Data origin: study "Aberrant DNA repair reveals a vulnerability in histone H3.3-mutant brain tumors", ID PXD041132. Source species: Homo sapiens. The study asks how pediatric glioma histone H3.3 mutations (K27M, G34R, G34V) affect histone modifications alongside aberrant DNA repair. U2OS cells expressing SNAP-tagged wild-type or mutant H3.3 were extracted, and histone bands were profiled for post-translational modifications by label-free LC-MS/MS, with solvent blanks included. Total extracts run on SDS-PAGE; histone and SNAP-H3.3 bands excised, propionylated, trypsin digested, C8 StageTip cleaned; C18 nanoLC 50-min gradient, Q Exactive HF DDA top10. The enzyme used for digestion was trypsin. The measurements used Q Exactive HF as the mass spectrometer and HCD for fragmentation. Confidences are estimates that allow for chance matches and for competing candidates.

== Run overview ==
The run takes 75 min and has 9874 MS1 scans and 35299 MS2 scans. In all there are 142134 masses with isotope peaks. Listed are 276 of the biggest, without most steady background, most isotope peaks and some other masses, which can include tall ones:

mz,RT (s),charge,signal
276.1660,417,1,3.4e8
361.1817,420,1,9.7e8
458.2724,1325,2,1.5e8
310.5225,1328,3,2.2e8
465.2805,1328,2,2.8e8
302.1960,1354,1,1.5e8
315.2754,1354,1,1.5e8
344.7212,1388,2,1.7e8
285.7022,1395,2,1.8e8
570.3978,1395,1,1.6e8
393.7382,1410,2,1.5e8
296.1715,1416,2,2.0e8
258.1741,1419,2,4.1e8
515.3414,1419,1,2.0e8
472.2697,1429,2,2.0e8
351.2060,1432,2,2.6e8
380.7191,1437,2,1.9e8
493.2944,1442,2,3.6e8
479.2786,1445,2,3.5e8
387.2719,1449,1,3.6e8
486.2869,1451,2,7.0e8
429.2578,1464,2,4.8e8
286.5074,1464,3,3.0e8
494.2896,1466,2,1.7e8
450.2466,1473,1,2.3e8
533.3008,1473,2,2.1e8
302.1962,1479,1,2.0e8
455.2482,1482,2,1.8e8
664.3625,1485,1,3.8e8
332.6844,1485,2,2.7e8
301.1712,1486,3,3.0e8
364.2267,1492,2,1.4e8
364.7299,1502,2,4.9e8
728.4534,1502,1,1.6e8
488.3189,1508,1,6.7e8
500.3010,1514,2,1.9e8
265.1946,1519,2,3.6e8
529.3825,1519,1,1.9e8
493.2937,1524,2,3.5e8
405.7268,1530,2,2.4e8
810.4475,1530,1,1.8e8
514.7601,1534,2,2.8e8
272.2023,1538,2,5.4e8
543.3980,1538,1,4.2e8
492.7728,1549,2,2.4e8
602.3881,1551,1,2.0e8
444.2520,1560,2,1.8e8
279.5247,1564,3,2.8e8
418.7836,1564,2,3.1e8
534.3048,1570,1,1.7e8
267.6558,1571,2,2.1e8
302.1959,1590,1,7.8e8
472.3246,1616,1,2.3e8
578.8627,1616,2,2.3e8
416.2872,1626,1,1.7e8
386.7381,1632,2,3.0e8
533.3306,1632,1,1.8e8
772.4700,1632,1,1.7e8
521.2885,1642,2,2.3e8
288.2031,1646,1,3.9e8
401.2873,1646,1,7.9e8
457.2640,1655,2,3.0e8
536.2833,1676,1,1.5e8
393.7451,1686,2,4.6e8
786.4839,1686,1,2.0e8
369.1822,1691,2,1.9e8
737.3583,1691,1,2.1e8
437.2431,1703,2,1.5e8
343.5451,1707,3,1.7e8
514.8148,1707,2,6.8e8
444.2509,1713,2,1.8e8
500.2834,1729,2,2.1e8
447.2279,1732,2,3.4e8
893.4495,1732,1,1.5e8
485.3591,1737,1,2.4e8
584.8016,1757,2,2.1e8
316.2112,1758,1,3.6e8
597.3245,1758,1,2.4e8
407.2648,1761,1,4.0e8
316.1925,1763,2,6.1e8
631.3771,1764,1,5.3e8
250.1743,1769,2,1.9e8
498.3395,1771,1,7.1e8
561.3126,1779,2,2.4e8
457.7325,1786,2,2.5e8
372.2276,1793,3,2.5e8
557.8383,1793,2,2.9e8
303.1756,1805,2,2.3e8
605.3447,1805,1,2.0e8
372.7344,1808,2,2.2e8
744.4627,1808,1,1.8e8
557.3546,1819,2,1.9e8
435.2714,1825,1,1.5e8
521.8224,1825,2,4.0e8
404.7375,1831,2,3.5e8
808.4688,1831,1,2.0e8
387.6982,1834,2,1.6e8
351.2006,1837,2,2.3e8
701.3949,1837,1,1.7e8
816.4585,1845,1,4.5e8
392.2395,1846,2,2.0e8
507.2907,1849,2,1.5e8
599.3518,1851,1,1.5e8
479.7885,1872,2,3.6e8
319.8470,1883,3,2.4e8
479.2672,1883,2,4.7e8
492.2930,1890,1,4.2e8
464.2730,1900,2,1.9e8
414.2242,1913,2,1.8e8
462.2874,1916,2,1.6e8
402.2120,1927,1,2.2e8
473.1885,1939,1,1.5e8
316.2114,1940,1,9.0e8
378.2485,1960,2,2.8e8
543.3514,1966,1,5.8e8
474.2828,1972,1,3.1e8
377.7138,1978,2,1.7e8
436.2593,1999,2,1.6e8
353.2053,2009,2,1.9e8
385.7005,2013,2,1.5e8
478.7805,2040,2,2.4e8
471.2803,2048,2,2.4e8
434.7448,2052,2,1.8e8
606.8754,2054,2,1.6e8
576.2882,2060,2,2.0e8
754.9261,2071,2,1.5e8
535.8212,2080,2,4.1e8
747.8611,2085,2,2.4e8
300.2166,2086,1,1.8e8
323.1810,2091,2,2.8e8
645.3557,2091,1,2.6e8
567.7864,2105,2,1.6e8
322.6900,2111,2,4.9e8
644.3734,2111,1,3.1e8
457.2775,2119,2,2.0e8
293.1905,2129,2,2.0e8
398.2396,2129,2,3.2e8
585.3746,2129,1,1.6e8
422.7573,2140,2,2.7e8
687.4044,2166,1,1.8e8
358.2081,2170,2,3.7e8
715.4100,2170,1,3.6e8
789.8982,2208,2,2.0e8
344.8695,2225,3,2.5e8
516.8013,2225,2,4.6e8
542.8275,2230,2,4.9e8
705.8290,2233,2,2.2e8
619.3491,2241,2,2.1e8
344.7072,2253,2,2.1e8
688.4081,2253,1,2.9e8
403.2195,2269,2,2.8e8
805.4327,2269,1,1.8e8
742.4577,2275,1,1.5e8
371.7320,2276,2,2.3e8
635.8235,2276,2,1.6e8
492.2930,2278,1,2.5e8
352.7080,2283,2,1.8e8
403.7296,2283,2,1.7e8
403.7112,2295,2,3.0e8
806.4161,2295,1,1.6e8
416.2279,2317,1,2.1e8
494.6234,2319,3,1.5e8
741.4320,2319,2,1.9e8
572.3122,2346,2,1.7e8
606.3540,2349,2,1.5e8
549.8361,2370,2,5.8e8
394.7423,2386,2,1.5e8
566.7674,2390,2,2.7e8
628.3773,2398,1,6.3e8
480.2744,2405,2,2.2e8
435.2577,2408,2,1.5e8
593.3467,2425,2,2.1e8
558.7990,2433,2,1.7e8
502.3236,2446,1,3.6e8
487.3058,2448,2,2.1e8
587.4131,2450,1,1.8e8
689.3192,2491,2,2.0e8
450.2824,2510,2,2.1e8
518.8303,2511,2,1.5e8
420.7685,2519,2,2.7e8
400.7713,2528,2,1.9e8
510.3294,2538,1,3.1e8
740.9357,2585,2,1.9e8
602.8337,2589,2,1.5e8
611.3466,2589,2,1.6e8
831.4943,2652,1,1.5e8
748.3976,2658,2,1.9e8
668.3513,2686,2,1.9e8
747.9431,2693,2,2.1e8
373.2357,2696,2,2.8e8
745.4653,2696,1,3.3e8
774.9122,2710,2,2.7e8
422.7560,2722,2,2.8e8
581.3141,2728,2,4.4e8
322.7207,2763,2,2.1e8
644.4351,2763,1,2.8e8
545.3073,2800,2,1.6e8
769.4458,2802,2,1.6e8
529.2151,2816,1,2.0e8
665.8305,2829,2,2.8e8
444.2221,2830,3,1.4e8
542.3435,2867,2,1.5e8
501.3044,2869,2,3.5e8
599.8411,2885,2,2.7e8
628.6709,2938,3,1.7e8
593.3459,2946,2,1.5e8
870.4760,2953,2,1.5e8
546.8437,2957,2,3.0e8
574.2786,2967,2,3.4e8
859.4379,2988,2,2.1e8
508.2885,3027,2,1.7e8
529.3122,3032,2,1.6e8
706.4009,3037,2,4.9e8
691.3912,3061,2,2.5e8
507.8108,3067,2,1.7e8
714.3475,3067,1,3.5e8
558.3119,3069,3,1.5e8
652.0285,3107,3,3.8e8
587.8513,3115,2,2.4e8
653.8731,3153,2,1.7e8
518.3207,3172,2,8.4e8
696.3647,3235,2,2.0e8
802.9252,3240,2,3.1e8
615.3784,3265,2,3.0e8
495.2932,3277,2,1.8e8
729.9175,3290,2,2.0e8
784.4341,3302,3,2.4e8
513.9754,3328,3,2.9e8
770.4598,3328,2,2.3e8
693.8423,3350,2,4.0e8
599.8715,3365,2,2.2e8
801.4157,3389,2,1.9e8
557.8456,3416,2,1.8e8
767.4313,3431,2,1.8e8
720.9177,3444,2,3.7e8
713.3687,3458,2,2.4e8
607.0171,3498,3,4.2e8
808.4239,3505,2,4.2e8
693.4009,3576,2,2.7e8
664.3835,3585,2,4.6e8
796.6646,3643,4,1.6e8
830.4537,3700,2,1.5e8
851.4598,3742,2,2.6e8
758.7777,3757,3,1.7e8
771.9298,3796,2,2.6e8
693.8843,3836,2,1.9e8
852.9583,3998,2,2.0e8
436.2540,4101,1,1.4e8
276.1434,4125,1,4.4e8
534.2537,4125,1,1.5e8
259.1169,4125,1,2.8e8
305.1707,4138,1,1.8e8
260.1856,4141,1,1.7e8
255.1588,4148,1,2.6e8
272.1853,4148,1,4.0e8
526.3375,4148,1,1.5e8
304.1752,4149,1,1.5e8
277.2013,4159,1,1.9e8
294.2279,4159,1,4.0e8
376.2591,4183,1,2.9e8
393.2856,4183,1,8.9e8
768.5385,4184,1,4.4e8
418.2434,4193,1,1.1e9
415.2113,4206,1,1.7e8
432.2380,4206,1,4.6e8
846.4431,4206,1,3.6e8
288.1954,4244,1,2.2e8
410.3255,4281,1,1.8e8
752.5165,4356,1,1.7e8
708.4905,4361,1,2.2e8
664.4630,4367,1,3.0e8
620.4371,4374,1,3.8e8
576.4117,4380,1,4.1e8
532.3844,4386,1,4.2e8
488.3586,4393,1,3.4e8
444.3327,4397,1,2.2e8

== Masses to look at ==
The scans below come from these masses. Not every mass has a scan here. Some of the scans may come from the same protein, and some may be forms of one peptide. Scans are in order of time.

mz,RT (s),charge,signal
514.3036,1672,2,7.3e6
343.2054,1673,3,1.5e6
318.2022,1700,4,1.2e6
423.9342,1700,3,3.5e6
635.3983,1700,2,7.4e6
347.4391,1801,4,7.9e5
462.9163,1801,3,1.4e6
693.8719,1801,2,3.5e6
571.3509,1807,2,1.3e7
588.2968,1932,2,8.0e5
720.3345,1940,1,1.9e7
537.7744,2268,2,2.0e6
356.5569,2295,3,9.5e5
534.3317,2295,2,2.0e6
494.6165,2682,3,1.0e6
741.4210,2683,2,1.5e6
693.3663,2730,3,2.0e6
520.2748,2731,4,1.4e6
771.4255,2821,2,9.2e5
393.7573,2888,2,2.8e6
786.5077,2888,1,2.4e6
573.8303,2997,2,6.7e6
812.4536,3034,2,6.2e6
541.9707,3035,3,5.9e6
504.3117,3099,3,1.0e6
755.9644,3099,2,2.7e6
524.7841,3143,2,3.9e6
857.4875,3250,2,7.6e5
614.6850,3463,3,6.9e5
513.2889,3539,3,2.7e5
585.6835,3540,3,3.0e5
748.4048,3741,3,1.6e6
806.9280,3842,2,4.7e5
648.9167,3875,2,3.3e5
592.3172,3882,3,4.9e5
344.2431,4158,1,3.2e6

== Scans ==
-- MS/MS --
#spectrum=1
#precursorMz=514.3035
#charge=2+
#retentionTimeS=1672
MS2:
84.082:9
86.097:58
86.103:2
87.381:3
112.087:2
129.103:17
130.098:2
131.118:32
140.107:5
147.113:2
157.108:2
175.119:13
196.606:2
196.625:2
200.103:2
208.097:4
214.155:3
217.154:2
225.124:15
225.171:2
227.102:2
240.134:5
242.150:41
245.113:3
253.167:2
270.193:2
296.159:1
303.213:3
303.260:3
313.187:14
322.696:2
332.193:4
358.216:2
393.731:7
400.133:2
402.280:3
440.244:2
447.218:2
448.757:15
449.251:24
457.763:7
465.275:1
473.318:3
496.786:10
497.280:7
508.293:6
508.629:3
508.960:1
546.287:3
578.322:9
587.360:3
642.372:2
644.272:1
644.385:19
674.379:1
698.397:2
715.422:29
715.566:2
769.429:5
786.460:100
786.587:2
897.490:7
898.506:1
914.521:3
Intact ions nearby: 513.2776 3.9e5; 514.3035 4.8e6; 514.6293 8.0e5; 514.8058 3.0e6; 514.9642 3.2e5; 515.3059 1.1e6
Peak annotations:
mz,ion
786.460,y8
86.097,Imm-L/I
242.150,b2
715.422,y7
449.251,y9-NH3^2+
644.385,y6
225.124,b2-NH3
313.187,b3
175.119,y1
84.082,Imm-K-NH3
457.763,y9^2+
393.731,y8^2+
897.490,y9-NH3
769.429,y8-NH3
587.360,y5
214.155,a2
303.213,y2
473.318,y4
914.521,y9
402.280,y3
200.103,internal QA
358.216,y7^2+
157.108,y1-H2O
322.696,y6^2+
698.397,y7-NH3
112.087,Imm-R-NH3
296.159,b3-NH3
Likeliest peptide: LQAAGNAVKR
Certainty: 99%
From: Talin-1 (TLN1, Q9Y490) (or a close relative)

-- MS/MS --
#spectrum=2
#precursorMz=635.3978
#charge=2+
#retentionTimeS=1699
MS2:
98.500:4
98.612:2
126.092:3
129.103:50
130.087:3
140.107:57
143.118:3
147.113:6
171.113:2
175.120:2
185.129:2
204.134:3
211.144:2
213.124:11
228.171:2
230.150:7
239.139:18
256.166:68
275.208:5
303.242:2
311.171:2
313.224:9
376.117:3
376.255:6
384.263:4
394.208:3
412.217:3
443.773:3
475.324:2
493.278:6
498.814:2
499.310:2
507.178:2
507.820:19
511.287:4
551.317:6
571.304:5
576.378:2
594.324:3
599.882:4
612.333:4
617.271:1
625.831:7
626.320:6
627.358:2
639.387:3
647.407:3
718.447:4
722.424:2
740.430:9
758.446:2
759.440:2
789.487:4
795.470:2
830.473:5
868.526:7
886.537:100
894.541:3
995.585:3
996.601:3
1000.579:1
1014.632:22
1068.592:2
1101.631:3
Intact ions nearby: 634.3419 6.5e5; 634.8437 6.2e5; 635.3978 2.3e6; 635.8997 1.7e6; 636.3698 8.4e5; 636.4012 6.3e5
Peak annotations:
mz,ion
886.537,y8
129.103,y1-H2O
313.224,b3
868.526,y8-H2O
147.113,y1
376.255,y3
275.208,y2
384.263,b4
599.882,y11^2+
443.773,y8^2+
894.541,b9
995.585,b10
130.087,y1-NH3
412.217,internal NPSI
475.324,y4
795.470,b8
Likeliest peptide: AKLANPSIVTKK
Certainty: 85%
Also possible: AKLAPNSIVTKK (10%)
From: DNA polymerase zeta catalytic subunit (REV3L, O60673)

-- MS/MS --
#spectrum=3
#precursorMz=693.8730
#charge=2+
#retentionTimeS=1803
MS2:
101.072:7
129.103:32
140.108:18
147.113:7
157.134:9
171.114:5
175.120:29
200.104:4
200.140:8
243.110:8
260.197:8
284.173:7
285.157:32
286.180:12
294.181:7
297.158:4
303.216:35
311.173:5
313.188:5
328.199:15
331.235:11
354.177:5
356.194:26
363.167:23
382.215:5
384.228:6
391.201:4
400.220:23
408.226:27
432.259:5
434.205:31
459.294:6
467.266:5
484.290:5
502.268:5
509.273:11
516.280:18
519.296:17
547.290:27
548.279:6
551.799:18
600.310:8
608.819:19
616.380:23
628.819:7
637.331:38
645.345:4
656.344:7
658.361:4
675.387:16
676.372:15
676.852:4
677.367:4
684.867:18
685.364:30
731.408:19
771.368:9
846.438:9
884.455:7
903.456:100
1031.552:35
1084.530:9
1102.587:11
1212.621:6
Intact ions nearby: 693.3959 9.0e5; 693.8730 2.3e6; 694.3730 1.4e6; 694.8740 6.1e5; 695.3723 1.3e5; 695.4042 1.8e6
Peak annotations:
mz,ion
903.456,y8
637.331,y12^2+
303.216,y2
1031.552,y9
285.157,b3
685.364,parent-NH3^2+
175.120,y1
356.194,b4
616.380,y5
731.408,y6
608.819,y11^2+
551.799,y10^2+
516.280,y9^2+
684.867,parent-H2O^2+
328.199,a4
1102.587,y10
846.438,y7
1084.530,b11
771.368,b8
200.140,internal AK
600.310,y11-NH3^2+
243.110,internal GNA
656.344,b7
628.819,y12-NH3^2+
1212.621,b12
171.114,b2
467.266,b5-NH3
432.259,y3
484.290,b5
Likeliest peptide: IGNAKGDDALEKR
Certainty: 99%
From: Phosphoserine aminotransferase (PSAT1, Q9Y617)

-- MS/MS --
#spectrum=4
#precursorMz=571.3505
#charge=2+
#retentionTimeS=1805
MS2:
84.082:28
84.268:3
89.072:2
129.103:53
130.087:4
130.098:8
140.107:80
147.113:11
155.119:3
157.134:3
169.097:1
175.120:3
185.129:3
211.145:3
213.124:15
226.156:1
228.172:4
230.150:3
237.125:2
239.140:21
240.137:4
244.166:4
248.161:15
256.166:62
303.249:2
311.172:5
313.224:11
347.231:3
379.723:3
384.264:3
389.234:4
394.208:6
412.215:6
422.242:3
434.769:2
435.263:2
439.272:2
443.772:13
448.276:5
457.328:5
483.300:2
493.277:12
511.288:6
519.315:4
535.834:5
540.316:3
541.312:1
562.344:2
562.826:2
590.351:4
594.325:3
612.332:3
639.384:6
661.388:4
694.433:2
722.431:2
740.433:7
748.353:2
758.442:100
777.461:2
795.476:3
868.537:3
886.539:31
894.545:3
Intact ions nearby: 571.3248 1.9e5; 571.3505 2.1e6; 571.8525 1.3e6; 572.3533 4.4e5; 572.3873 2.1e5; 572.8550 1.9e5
Relative to scan 2, this peptide measures about 128.09 Da lighter. The peaks in common include that scan's b3, b4, b8, b9 and y1. Shifted by that mass, divided by the ion's charge: scan 2's y3 to 248.161 (y2 here), y4 to 347.231 (y3 here), y8 to 758.442 (y7 here), y8^2+ to 379.723 (y7^2+ here), y11^2+ to 535.834 (y10^2+ here).
Peak annotations:
mz,ion
758.442,y7
129.103,y1-H2O
84.082,Imm-K-NH3
248.161,y2
147.113,y1
313.224,b3
740.433,y7-H2O
535.834,y10^2+
130.087,y1-NH3
389.234,b8-H2O^2+
795.476,b8
230.150,y2-H2O
894.545,b9
379.723,y7^2+
384.264,b4
347.231,y3
777.461,b8-H2O
562.344,parent-H2O^2+
Likeliest peptide: AKLANPSIVTK
Certainty: 70%
Also possible: AKLAPNSIVTK (30%)
From: DNA polymerase zeta catalytic subunit (REV3L, O60673), if the peptide is right

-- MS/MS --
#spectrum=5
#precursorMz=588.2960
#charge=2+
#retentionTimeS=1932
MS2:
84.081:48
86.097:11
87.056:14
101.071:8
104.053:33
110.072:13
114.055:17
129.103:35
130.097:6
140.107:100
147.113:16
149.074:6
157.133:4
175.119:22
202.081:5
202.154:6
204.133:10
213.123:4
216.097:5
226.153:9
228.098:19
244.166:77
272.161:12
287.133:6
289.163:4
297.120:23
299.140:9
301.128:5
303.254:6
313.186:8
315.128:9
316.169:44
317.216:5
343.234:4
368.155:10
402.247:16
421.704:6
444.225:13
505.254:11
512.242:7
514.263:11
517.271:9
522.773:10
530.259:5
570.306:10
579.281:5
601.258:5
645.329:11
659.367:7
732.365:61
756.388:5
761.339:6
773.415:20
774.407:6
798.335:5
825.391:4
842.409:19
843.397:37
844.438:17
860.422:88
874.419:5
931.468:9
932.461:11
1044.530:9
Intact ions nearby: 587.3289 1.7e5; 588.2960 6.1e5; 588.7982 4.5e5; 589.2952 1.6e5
Peak annotations:
mz,ion
860.422,y7
732.365,y6
316.169,b2
843.397,y7-NH3
104.053,Imm-M
175.119,y1
842.409,y7-H2O
402.247,y3
87.056,Imm-N
444.225,b3
645.329,y5
86.097,Imm-L/I
514.263,y8-NH3^2+
522.773,y8^2+
517.271,y4
299.140,b2-NH3
1044.530,y8
101.071,Imm-Q
313.186,internal K(+56.03)Q
421.704,y7-H2O^2+
579.281,parent-H2O^2+
216.097,internal QS
289.163,y2
Likeliest peptide: MK(+56.03)QSQDLNR
Certainty: 90%
From: Mitochondrial fission regulator 1-like (MTFR1L, Q9H019)

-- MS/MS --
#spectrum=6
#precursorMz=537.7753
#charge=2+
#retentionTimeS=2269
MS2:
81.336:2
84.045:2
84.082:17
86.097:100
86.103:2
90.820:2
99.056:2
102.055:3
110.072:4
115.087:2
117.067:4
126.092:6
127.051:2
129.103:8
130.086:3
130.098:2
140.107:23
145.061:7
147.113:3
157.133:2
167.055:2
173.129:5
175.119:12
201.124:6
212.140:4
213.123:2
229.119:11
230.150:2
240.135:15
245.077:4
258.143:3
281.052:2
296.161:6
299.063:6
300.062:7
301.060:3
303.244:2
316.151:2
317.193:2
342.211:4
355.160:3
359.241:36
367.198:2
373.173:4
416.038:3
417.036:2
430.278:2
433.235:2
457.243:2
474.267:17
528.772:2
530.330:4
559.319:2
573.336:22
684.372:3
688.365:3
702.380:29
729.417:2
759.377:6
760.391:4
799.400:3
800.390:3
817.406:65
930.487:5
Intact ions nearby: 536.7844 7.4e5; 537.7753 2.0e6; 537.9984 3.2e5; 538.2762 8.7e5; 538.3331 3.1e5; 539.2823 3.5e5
Peak annotations:
mz,ion
86.097,Imm-L/I
817.406,y6
359.241,y2
702.380,y5
573.336,y4
474.267,y3
240.135,b3-H2O
175.119,y1
229.119,internal ID
145.061,b2
201.124,internal SI
173.129,internal SI-CO
930.487,y7
342.211,y2-NH3
245.077,internal DE
117.067,a2
373.173,b4
102.055,Imm-E
684.372,y5-H2O
799.400,y6-H2O
258.143,b3
355.160,b4-H2O
230.150,a3
84.045,Imm-E-H2O
457.243,y3-NH3
528.772,parent-H2O^2+
316.151,internal SID
127.051,b2-H2O
Likeliest peptide: GSIDEVDK(+56.03)R
Certainty: 90%
From: 26S proteasome non-ATPase regulatory subunit 13 (PSMD13, Q9UNM6)

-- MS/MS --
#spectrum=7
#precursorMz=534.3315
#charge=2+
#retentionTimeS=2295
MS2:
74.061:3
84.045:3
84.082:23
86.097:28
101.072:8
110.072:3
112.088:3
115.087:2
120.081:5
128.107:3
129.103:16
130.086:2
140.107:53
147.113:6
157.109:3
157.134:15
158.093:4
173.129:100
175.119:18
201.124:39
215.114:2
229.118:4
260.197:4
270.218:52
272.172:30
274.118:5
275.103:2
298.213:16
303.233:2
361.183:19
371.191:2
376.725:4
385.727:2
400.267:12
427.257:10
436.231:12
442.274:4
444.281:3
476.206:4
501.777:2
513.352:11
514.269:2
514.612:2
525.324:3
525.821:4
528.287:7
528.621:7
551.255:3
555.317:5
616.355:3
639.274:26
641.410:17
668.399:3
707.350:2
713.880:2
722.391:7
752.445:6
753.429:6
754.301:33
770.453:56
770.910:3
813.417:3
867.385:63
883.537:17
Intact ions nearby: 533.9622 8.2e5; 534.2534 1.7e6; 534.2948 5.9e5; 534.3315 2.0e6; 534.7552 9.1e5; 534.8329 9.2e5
Peak annotations:
mz,ion
770.453,y6
270.218,a2
272.172,y2
86.097,Imm-L/I
84.082,Imm-K-NH3
175.119,y1
641.410,y5
883.537,y7
298.213,b2
157.134,a1
400.267,y3
513.352,y4
427.257,b3
101.072,Imm-Q
752.445,y6-H2O
753.429,y6-NH3
555.317,b4
525.821,parent-NH3^2+
158.093,y1-NH3
376.725,y6-H2O^2+
442.274,y7^2+
668.399,b5
112.088,Imm-R-NH3
157.109,y1-H2O
525.324,parent-H2O^2+
84.045,Imm-E-H2O
385.727,y6^2+
371.191,internal LEQ
Likeliest peptide: K(+56.03)LEQLKPR
Certainty: 90%
From: Talin-1 (TLN1, Q9Y490) (or a close relative)

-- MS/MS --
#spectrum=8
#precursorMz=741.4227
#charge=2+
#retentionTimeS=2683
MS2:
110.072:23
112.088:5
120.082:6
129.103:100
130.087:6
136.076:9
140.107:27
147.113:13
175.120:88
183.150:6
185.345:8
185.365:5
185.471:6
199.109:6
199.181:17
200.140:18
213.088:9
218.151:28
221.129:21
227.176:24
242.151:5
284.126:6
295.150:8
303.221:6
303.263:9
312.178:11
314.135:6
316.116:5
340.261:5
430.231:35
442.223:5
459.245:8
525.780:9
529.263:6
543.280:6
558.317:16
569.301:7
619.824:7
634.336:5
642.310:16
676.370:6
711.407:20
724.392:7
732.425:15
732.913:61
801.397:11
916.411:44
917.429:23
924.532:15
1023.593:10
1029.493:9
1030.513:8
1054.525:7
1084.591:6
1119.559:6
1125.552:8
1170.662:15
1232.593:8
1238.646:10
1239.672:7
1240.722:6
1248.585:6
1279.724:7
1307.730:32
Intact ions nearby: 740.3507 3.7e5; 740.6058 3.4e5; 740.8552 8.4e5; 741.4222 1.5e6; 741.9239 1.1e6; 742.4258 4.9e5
Peak annotations:
mz,ion
175.120,y1
732.913,parent-NH3^2+
1307.730,b11
227.176,b2
110.072,Imm-H
199.181,a2
558.317,y4
1170.662,b10
924.532,b8
732.425,parent-H2O^2+
801.397,y6
312.178,y2
1023.593,b9
1238.646,y10-NH3
295.150,y2-NH3
1125.552,y9-NH3
459.245,y3
1279.724,a11
1054.525,y8-NH3
619.824,y10-NH3^2+
120.082,Imm-F
676.370,y11-NH3^2+
112.088,Imm-R-NH3
340.261,b3
442.223,y3-NH3
Likeliest peptide: ILLANRNEVFHR
Certainty: 99%
From: Glutaryl-CoA dehydrogenase, mitochondrial (GCDH, Q92947)

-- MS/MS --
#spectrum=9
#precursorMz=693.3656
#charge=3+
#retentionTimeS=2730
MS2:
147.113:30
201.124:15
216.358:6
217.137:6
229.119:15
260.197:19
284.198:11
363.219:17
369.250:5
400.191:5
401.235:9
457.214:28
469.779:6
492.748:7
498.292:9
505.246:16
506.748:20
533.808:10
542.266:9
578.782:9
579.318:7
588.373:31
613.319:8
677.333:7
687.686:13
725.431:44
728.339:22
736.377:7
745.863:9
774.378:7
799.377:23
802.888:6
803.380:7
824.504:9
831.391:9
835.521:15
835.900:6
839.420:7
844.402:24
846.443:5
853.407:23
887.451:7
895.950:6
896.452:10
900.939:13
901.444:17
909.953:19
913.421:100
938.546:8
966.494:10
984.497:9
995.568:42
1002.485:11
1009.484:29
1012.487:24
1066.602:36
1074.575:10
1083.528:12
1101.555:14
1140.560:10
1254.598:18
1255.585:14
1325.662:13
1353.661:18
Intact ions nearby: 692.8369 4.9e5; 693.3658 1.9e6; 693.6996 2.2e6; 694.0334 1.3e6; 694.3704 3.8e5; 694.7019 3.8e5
Peak annotations:
mz,ion
913.421,b8
725.431,y7
995.568,y10
1066.602,y11
588.373,y6
147.113,y1
457.214,b8^2+
1012.487,b9
844.402,b17-H2O^2+
853.407,b17^2+
799.377,b7
728.339,b6
506.748,b9^2+
260.197,y2
909.953,b18^2+
1353.661,b13
1254.598,b12
363.219,y7^2+
901.444,b18-NH3^2+
201.124,b3^2+
687.686,parent-NH3^3+
1325.662,a13
900.939,b18-H2O^2+
1083.528,b10
533.808,y11^2+
1140.560,b11
966.494,b19^2+
824.504,y8
745.863,b14^2+
984.497,a9
542.266,b10^2+
401.235,b3
498.292,b4
938.546,y9
613.319,b5
677.333,b13^2+
839.420,y17^2+
774.378,b15^2+
802.888,b16^2+
217.137,a2
469.779,y9^2+
400.191,b7^2+
Likeliest peptide: IMRPDDANVAGNVHGGTILK
Certainty: 99%
From: Cytosolic acyl coenzyme A thioester hydrolase (ACOT7, O00154)

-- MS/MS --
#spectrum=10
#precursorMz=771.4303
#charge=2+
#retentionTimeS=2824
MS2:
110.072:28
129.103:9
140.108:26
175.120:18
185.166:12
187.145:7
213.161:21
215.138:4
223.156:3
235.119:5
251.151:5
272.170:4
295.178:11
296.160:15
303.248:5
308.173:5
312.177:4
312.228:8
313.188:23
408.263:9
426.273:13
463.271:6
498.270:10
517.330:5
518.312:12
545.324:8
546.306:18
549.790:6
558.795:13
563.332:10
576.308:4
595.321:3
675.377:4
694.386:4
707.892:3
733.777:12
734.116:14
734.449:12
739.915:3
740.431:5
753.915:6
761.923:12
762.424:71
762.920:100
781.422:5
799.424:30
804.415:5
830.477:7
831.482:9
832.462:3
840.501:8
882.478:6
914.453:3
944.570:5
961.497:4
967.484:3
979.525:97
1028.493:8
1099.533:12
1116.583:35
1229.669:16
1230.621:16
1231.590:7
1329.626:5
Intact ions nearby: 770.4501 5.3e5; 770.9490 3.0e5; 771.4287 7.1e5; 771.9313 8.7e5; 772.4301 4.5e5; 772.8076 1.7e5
Peak annotations:
mz,ion
762.920,parent-NH3^2+
979.525,y9
762.424,parent-H2O^2+
1116.583,y10
110.072,Imm-H
313.188,b2
213.161,internal VI
175.120,y1
546.306,b4-NH3
1229.669,y11
296.160,b2-NH3
426.273,b3
558.795,y10^2+
185.166,internal VI-CO
295.178,b2-H2O
563.332,b4
408.263,b3-H2O
545.324,b4-H2O
549.790,y10-H2O^2+
882.478,y8
781.422,y7
235.119,internal HP
251.151,internal IH
694.386,y6
595.321,y5
223.156,internal IH-CO
Likeliest peptide: QK(+56.03)IHPTSVISGYR
Certainty: 90%
From: T-complex protein 1 subunit alpha (TCP1, P17987)

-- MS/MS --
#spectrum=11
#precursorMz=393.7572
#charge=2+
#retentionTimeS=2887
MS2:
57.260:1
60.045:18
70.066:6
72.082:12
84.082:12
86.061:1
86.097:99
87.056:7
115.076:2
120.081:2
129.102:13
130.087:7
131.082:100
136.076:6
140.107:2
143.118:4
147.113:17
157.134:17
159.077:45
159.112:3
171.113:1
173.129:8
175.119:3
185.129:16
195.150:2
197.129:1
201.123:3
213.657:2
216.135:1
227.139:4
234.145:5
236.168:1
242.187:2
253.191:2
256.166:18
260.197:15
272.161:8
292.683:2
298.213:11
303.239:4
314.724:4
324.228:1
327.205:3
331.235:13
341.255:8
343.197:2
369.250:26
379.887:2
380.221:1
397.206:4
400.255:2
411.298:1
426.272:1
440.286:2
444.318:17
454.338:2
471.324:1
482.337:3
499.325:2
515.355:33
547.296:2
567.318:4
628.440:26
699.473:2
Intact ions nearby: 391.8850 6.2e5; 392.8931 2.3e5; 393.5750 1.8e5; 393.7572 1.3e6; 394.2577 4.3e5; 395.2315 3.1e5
Peak annotations:
mz,ion
131.082,a2
86.097,Imm-L/I
159.077,b2
515.355,y5
628.440,y6
369.250,internal ALAL
60.045,a1
256.166,internal ALA
444.318,y4
157.134,internal AL-CO
147.113,y1
185.129,internal AL
260.197,y2
331.235,y3
129.102,y1-H2O
84.082,Imm-K-NH3
298.213,internal LAL
272.161,b3
130.087,y1-NH3
314.724,y6^2+
242.187,y2-H2O
343.197,b4
699.473,y7
Likeliest peptide: SALALAIK
Certainty: 99%
From: Proteasome subunit alpha type-4 (PSMA4, P25789)

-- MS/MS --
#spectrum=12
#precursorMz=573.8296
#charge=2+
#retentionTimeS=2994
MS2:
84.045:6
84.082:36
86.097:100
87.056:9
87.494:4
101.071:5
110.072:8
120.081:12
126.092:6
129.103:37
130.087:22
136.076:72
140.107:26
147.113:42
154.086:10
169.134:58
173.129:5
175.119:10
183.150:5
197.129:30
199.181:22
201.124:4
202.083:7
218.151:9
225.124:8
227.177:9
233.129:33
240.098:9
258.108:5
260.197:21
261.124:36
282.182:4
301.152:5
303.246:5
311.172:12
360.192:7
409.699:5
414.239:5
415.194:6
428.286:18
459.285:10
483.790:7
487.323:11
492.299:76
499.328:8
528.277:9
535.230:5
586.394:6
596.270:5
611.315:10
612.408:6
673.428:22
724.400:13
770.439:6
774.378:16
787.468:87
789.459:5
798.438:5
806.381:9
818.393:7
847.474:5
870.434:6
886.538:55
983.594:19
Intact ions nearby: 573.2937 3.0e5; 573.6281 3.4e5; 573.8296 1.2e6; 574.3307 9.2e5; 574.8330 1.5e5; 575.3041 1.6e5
Peak annotations:
mz,ion
86.097,Imm-L/I
787.468,y7
492.299,y9^2+
136.076,Imm-Y
169.134,internal PV-CO
886.538,y8
147.113,y1
129.103,y1-H2O
84.082,Imm-K-NH3
261.124,b2
233.129,a2
197.129,internal PV
673.428,y6
199.181,internal IL-CO
130.087,y1-NH3
260.197,y2
983.594,y9
774.378,b7
311.172,internal PVN
487.323,y4
611.315,internal PVNSVN
227.177,internal IL
87.056,Imm-N
360.192,b3
202.083,internal NS
483.790,y9-NH3^2+
770.439,y7-NH3
415.194,internal NSVN
870.434,b8-NH3
586.394,y5
301.152,internal VNS
Likeliest peptide: YPVNSVNILK
Certainty: 99%
From: T-complex protein 1 subunit alpha (TCP1, P17987)

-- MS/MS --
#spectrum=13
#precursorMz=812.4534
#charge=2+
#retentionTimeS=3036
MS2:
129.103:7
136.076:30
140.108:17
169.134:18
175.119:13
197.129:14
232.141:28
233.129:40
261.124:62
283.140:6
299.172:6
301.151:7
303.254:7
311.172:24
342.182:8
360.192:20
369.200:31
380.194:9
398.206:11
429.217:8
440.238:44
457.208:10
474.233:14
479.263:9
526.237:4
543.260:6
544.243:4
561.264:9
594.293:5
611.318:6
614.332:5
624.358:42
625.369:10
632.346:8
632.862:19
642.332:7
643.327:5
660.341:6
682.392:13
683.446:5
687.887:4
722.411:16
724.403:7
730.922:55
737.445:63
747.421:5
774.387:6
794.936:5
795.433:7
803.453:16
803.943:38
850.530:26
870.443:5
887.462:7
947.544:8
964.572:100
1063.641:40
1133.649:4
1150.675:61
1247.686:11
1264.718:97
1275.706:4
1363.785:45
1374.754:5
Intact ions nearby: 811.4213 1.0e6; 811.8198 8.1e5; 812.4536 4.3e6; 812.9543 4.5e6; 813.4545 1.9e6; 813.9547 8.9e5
Relative to scan 12, the neutral mass is about 477.25 Da heavier. The peaks in common include that scan's b2, b3 and b7. Shifted by that mass: scan 12's y1 to 624.358 (y5 here), y2 to 737.445 (y6 here), y4 to 964.572 (y8 here), y5 to 1063.641 (y9 here), y6 to 1150.675 (y10 here).
Peak annotations:
mz,ion
964.572,y8
1264.718,y11
737.445,y6
261.124,b2
1150.675,y10
730.922,y13^2+
1363.785,y12
440.238,y4
624.358,y5
233.129,a2
1063.641,y9
803.943,parent-NH3^2+
369.200,y3
136.076,Imm-Y
232.141,y2
850.530,y7
311.172,internal PVN
360.192,b3
632.862,y11^2+
169.134,internal PV-CO
722.411,y13-NH3^2+
803.453,parent-H2O^2+
197.129,internal PV
474.233,b4
682.392,y12^2+
175.119,y1
1247.686,y11-NH3
398.206,internal PVNS
457.208,b4-NH3
561.264,b5
947.544,y8-NH3
632.346,a6
342.182,b3-H2O
887.462,b8
642.332,b6-H2O
301.151,internal VNS
774.387,b7
660.341,b6
543.260,b5-H2O
283.140,internal VNS-H2O
611.318,internal PVNSVN
870.443,b8-NH3
1374.754,b12-H2O
687.887,b12-H2O^2+
1133.649,y10-NH3
544.243,b5-NH3
Likeliest peptide: YPVNSVNILK(+56.03)AHGR
Certainty: 90%
From: T-complex protein 1 subunit alpha (TCP1, P17987)

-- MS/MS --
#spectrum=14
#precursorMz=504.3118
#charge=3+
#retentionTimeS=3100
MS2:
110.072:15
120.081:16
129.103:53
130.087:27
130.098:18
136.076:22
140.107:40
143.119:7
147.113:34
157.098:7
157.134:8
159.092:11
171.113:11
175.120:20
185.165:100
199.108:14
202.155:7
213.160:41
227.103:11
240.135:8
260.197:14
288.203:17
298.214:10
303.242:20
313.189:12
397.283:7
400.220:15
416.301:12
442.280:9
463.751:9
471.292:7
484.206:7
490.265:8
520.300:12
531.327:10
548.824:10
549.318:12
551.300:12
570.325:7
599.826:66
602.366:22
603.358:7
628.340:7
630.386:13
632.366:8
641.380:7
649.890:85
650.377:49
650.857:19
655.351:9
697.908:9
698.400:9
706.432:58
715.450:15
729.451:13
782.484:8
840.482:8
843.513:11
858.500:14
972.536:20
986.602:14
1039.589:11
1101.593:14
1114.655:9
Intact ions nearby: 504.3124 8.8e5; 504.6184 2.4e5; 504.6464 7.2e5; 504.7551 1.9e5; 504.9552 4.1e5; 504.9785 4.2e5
Peak annotations:
mz,ion
185.165,a2
649.890,y10^2+
706.432,y11^2+
129.103,y1-H2O
213.160,b2
147.113,y1
130.087,y1-NH3
986.602,y8
260.197,y2
858.500,y7
729.451,y6
630.386,y5
549.318,y9-NH3^2+
313.189,internal K(+56.03)Q
298.214,internal LK(+56.03)
548.824,y9-H2O^2+
697.908,y11-NH3^2+
1114.655,y9
782.484,b6
840.482,y7-H2O
641.380,y10-NH3^2+
397.283,b3
570.325,internal K(+56.03)QKE
471.292,y11^3+
Likeliest peptide: VLK(+56.03)QKEVEQLIK
Certainty: 90%
From: Proteasome subunit alpha type-4 (PSMA4, P25789)

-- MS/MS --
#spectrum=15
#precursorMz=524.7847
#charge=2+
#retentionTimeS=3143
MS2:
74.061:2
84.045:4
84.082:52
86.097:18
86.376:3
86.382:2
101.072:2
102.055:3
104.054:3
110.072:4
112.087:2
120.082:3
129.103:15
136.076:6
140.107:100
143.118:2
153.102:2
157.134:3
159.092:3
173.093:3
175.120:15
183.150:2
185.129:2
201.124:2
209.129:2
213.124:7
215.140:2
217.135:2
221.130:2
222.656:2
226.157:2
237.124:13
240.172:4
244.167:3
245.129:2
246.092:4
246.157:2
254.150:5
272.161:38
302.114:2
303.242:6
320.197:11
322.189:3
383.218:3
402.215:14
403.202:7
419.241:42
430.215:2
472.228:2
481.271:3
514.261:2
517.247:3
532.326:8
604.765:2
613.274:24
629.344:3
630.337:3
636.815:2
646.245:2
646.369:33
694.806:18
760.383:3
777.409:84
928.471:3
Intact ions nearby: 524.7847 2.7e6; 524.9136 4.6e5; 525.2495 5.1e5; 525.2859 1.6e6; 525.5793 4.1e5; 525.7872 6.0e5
Peak annotations:
mz,ion
777.409,y6
419.241,y3
272.161,b2
646.369,y5
86.097,Imm-L/I
175.120,y1
402.215,y3-NH3
532.326,y4
403.202,b3
254.150,b2-H2O
246.092,internal MN
120.082,Imm-F
104.054,Imm-M
517.247,b4
322.189,y2
760.383,y6-NH3
244.167,a2
629.344,y5-NH3
481.271,y7^2+
245.129,internal PF
217.135,internal PF-CO
112.087,Imm-R-NH3
430.215,internal K(+56.03)MN
Likeliest peptide: SK(+56.03)MNIPFR
Certainty: 90%
From: Phosphoserine aminotransferase (PSAT1, Q9Y617)

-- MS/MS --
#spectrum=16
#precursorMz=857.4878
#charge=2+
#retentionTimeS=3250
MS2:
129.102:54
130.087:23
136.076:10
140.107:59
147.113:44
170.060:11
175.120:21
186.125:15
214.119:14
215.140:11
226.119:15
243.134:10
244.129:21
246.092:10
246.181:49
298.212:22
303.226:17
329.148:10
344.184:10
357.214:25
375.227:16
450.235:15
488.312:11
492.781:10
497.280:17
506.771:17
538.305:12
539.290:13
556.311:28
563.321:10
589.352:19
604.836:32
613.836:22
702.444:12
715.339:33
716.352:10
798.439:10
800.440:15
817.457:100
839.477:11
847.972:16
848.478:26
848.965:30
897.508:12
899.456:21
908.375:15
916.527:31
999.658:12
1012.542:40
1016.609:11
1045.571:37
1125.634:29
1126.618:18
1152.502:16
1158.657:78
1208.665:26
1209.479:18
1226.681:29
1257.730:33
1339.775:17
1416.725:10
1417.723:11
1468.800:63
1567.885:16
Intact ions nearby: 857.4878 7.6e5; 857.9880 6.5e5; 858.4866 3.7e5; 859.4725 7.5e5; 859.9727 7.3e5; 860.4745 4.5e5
Peak annotations:
mz,ion
817.457,y7
1158.657,y10
1045.571,y9
1257.730,y11
916.527,y8
848.965,parent-NH3^2+
556.311,b5
848.478,parent-H2O^2+
175.120,y1
186.125,a2
800.440,y7-NH3
214.119,b2
539.290,b5-NH3
897.508,b8
538.305,b5-H2O
136.076,Imm-Y
329.148,b3
798.439,b7
Likeliest peptide: NVDKVLEVPPVVYSR
Certainty: 90%
From: Cytosolic acyl coenzyme A thioester hydrolase (ACOT7, O00154)

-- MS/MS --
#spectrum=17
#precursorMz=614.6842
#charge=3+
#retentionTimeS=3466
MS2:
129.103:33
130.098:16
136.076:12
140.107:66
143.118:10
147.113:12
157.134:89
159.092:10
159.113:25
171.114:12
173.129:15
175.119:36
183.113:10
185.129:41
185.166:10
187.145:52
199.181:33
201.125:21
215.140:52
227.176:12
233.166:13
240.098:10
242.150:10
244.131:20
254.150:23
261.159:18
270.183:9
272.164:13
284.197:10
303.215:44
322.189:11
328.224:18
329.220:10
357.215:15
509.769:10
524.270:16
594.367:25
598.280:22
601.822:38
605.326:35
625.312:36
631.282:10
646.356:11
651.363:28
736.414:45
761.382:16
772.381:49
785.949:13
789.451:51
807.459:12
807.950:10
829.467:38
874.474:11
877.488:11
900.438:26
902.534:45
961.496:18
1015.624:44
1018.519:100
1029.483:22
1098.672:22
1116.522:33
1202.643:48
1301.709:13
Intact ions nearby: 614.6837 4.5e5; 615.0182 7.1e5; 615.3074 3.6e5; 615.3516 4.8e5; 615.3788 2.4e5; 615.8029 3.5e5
Peak annotations:
mz,ion
1018.519,y9
157.134,a2
1202.643,y10
736.414,y13^2+
303.215,y2
185.129,b2
829.467,y15^2+
601.822,y10^2+
175.119,y1
651.363,y11^2+
254.150,b3-H2O
244.131,internal SVG
961.496,y8
761.382,y6
357.215,internal LSVG
272.164,b3
785.949,y14^2+
1301.709,y11
877.488,y16-NH3^2+
646.356,y5
874.474,y7
509.769,y9^2+
270.183,internal VGL
Likeliest peptide: ALSVGLVK(+56.03)GSIDEVDKR
Certainty: 90%
From: 26S proteasome non-ATPase regulatory subunit 13 (PSMD13, Q9UNM6)

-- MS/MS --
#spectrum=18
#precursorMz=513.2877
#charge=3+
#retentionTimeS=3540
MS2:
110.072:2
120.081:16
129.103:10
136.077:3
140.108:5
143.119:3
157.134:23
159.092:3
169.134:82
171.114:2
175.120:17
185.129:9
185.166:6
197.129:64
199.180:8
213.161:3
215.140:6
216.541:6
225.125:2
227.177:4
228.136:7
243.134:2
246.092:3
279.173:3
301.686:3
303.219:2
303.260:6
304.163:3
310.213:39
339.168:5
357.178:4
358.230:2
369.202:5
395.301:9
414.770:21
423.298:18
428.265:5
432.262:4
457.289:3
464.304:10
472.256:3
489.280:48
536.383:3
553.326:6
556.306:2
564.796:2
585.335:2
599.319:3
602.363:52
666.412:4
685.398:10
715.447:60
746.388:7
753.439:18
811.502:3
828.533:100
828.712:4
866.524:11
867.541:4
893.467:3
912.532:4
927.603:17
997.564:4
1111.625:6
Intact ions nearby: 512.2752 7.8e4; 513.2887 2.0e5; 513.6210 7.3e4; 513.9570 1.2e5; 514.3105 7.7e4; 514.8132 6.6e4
Peak annotations:
mz,ion
157.134,a2
753.439,y6
175.120,y1
866.524,y7
185.129,b2
553.326,y4
369.202,y3
666.412,y5
997.564,y8
110.072,Imm-H
585.335,b10^2+
556.306,y9^2+
Likeliest peptide: ALELNMLSLK(+56.03)GHR
Certainty: 40%
Also possible: none of these (60%)
From: Phosphoserine aminotransferase (PSAT1, Q9Y617), if the peptide is right

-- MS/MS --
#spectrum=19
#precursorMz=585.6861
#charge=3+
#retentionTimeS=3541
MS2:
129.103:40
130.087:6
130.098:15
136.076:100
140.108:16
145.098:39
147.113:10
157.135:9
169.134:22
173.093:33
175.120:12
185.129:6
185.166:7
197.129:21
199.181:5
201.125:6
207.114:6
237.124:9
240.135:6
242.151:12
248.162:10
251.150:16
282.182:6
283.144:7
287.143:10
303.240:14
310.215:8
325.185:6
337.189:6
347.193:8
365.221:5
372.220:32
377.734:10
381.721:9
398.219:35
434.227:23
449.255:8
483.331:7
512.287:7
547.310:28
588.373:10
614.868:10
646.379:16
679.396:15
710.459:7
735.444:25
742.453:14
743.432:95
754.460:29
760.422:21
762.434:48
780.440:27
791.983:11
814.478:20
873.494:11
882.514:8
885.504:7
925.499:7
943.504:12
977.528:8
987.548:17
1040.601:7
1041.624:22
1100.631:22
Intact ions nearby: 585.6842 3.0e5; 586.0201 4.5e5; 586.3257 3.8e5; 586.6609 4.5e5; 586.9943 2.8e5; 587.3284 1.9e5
Peak annotations:
mz,ion
129.103,y1-H2O
145.098,a2
173.093,b2
735.444,y14^2+
1100.631,y10
760.422,y7
987.548,y9
242.151,internal AIG
791.983,y15^2+
248.162,y2
614.868,y11^2+
588.373,y5
147.113,y1
130.087,y1-NH3
325.185,b4-H2O
Likeliest peptide: TAIGALKLNIGDLQVTK
Certainty: 99%
From: 26S proteasome non-ATPase regulatory subunit 13 (PSMD13, Q9UNM6)
Probable co-eluting peptide: IHFPLATYAPVISAEK, 3+, precursor 586.33. Ions: b2 251.150, y3 347.193, b3 398.219, y4 434.227, y5 547.310, y6 646.379, b6 679.396, y7 743.432, b7 780.440, b8 943.504, y9 977.528

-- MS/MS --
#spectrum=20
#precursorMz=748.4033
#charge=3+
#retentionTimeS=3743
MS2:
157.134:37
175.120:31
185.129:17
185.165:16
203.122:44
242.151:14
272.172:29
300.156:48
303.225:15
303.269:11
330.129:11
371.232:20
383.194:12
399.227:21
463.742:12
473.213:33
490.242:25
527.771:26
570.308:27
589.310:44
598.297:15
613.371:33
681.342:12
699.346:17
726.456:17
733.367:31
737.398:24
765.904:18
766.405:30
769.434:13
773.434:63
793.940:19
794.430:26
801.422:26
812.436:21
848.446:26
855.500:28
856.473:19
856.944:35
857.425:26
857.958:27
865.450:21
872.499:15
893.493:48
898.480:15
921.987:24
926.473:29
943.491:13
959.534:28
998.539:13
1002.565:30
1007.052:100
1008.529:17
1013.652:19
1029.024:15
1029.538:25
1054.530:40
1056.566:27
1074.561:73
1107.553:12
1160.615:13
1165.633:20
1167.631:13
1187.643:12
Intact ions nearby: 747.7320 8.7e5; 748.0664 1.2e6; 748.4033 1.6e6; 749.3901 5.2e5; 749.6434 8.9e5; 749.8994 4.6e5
Peak annotations:
mz,ion
1007.052,y18^2+
893.493,y15^2+
203.122,a2
175.120,y1
737.398,y12^2+
793.940,y13^2+
242.151,internal GIA
998.539,y18-NH3^2+
Likeliest peptide: MVGGIAQIIAAQEEMLRKER
Certainty: 90%
From: Talin-1 (TLN1, Q9Y490)

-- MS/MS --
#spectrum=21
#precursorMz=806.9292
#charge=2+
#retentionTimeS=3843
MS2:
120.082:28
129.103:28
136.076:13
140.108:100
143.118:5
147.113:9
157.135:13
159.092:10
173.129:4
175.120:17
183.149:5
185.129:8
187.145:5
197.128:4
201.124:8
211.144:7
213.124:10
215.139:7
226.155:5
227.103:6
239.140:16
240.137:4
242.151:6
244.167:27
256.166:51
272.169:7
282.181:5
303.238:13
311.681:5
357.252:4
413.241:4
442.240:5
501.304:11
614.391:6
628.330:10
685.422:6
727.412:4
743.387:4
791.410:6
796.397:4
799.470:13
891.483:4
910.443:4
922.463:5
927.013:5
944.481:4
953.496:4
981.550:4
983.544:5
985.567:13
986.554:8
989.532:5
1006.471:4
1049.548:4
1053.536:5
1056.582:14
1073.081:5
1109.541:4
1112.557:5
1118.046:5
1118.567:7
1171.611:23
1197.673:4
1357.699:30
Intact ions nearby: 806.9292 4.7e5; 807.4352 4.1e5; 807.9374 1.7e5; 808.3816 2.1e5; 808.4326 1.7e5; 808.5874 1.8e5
Peak annotations:
mz,ion
256.166,b2
1357.699,y12
129.103,y1-H2O
244.167,y2
1171.611,y11
239.140,b2-NH3
1056.582,y10
799.470,y8
501.304,y5
159.092,Imm-W
147.113,y1
614.391,y6
685.422,y7
242.151,internal ALG
226.155,y2-H2O
442.240,b3
1112.557,b9
357.252,y3
Likeliest peptide: AK(+56.03)WDAWNALGSLPK
Certainty: 90%
From: Enoyl-CoA delta isomerase 2 (ECI2, O75521)

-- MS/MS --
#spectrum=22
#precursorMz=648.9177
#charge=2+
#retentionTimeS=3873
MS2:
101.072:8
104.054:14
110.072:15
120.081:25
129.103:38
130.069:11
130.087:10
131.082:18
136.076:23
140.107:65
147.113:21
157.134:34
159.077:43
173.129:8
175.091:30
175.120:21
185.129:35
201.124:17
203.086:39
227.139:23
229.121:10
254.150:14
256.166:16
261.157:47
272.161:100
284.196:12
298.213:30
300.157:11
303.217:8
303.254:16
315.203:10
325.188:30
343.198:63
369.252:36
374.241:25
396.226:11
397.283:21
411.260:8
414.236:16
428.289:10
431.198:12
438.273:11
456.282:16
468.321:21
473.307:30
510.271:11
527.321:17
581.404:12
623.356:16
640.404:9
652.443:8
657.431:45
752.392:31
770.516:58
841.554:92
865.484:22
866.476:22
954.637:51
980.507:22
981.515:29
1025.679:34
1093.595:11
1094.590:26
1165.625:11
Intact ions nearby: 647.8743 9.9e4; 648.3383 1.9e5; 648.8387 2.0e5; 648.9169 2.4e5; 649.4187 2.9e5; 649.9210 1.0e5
Compared with scan 11, this peptide measures about 510.32 Da heavier. Shared peaks include that scan's b2, b3, b4 and y1. Shifted by that mass: scan 11's y2 to 770.516 (y6 here), y3 to 841.554 (y7 here), y4 to 954.637 (y8 here), y5 to 1025.679 (y9 here).
Peak annotations:
mz,ion
272.161,b3
841.554,y7
343.198,b4
770.516,y6
954.637,y8
261.157,y2
657.431,y5
159.077,b2
129.103,y1-H2O
369.252,internal AIK(+56.03)
185.129,internal AL
1025.679,y9
157.134,internal AL-CO
325.188,b4-H2O
473.307,y4
298.213,internal IK(+56.03)
374.241,y3
147.113,y1
468.321,internal AIK(+56.03)V
397.283,internal IK(+56.03)V
131.082,a2
527.321,b6
256.166,internal ALA
456.282,b5
254.150,b3-H2O
284.196,internal K(+56.03)V
438.273,b5-H2O
315.203,a4
130.087,y1-NH3
428.289,a5
640.404,b7
Likeliest peptide: SALALAIK(+56.03)VLNK
Certainty: 90%
From: Proteasome subunit alpha type-4 (PSMA4, P25789)

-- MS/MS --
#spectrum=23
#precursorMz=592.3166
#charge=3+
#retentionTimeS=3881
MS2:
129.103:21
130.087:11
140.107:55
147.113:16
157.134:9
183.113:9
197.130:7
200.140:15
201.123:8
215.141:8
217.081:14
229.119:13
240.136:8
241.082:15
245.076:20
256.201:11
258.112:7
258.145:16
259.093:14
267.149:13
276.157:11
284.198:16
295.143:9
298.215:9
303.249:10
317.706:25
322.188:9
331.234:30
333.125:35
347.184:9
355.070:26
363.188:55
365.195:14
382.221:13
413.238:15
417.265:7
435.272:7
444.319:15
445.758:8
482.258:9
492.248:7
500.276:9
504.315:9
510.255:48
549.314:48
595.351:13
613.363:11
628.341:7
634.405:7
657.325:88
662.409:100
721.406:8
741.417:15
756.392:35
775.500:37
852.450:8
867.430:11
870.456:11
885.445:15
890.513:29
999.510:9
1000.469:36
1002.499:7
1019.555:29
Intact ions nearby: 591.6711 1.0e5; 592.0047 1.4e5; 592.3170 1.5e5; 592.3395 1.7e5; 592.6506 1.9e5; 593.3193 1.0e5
Peak annotations:
mz,ion
662.409,b5
657.325,y5
363.188,y3
510.255,y4
549.314,b4
1000.469,y8
756.392,y6
1019.555,b8
890.513,b7
129.103,y1-H2O
245.076,internal DE
258.145,y2-H2O
147.113,y1
200.140,a2
885.445,y7
365.195,b3
217.081,internal SE
229.119,internal LD
267.149,internal FF-CO
130.087,y1-NH3
276.157,y2
867.430,y7-H2O
295.143,internal FF
347.184,b3-H2O
298.215,internal K(+56.03)L
322.188,internal HK(+56.03)
445.758,b7^2+
201.123,internal LD-CO
634.405,a5
492.248,y4-H2O
435.272,internal IHK(+56.03)
Likeliest peptide: NIHK(+56.03)LLDEVFFSEK
Certainty: 90%
From: Proteasome subunit alpha type-4 (PSMA4, P25789)

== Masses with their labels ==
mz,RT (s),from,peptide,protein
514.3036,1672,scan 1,LQAAGNAVKR,TLN1 (or a close relative)
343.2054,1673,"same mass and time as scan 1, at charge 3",LQAAGNAVKR,TLN1 (or a close relative)
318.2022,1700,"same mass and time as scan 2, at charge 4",AKLANPSIVTKK,REV3L
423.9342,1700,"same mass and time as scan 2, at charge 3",AKLANPSIVTKK,REV3L
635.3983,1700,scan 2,AKLANPSIVTKK,REV3L
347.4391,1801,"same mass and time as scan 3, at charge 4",IGNAKGDDALEKR,PSAT1
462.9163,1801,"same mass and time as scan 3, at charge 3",IGNAKGDDALEKR,PSAT1
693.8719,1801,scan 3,IGNAKGDDALEKR,PSAT1
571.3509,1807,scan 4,AKLANPSIVTK (uncertain),"REV3L, if the peptide is right"
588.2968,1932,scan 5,MK(+56.03)QSQDLNR,MTFR1L
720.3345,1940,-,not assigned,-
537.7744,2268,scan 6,GSIDEVDK(+56.03)R,PSMD13
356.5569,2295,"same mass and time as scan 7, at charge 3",K(+56.03)LEQLKPR,TLN1 (or a close relative)
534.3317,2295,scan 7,K(+56.03)LEQLKPR,TLN1 (or a close relative)
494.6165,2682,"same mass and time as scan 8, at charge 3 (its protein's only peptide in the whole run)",ILLANRNEVFHR,GCDH (rests on one peptide)
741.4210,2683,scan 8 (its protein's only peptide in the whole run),ILLANRNEVFHR,GCDH (rests on one peptide)
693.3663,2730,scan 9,IMRPDDANVAGNVHGGTILK,ACOT7
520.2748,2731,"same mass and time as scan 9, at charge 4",IMRPDDANVAGNVHGGTILK,ACOT7
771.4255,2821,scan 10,QK(+56.03)IHPTSVISGYR,TCP1
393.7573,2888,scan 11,SALALAIK,PSMA4
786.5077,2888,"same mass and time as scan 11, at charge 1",SALALAIK,PSMA4
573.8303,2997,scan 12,YPVNSVNILK,TCP1
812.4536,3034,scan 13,YPVNSVNILK(+56.03)AHGR,TCP1
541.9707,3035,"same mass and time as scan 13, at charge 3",YPVNSVNILK(+56.03)AHGR,TCP1
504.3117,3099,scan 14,VLK(+56.03)QKEVEQLIK,PSMA4
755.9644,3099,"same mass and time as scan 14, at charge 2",VLK(+56.03)QKEVEQLIK,PSMA4
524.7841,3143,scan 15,SK(+56.03)MNIPFR,PSAT1
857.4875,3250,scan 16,NVDKVLEVPPVVYSR,ACOT7
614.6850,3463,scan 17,ALSVGLVK(+56.03)GSIDEVDKR,PSMD13
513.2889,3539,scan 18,ALELNMLSLK(+56.03)GHR (only a guess),"PSAT1, if the peptide is right"
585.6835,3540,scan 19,TAIGALKLNIGDLQVTK,PSMD13
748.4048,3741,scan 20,MVGGIAQIIAAQEEMLRKER,TLN1
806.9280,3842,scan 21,AK(+56.03)WDAWNALGSLPK,ECI2
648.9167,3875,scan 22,SALALAIK(+56.03)VLNK,PSMA4
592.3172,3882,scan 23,NIHK(+56.03)LLDEVFFSEK,PSMA4
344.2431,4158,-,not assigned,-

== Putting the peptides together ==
- Scans 1, 7 and 20: 3 peptides of Talin-1 (TLN1, Q9Y490). These scans cover residues 2322-2329, 2456-2465 and 2494-2513 of its 2541 residues. 2 of the peptides could also come from a close relative.
- Scans 3 and 15: 2 peptides of Phosphoserine aminotransferase (PSAT1, Q9Y617). These scans cover residues 299-319 of its 370 residues. Scan 18 may belong here too.
- Scans 6, 17 and 19: 3 peptides of 26S proteasome non-ATPase regulatory subunit 13 (PSMD13, Q9UNM6). These scans cover residues 116-132 and 314-330 of its 376 residues.
- Scans 9 and 16: 2 peptides of Cytosolic acyl coenzyme A thioester hydrolase (ACOT7, O00154). These scans cover residues 59-78 and 169-183 of its 380 residues.
- Scans 10, 12 and 13: 3 peptides of T-complex protein 1 subunit alpha (TCP1, P17987). These scans cover residues 110-122 and 190-203 of its 556 residues.
- Scans 11, 14, 22 and 23: 4 peptides of Proteasome subunit alpha type-4 (PSMA4, P25789). These scans cover residues 51-64, 188-199 and 227-238 of its 261 residues.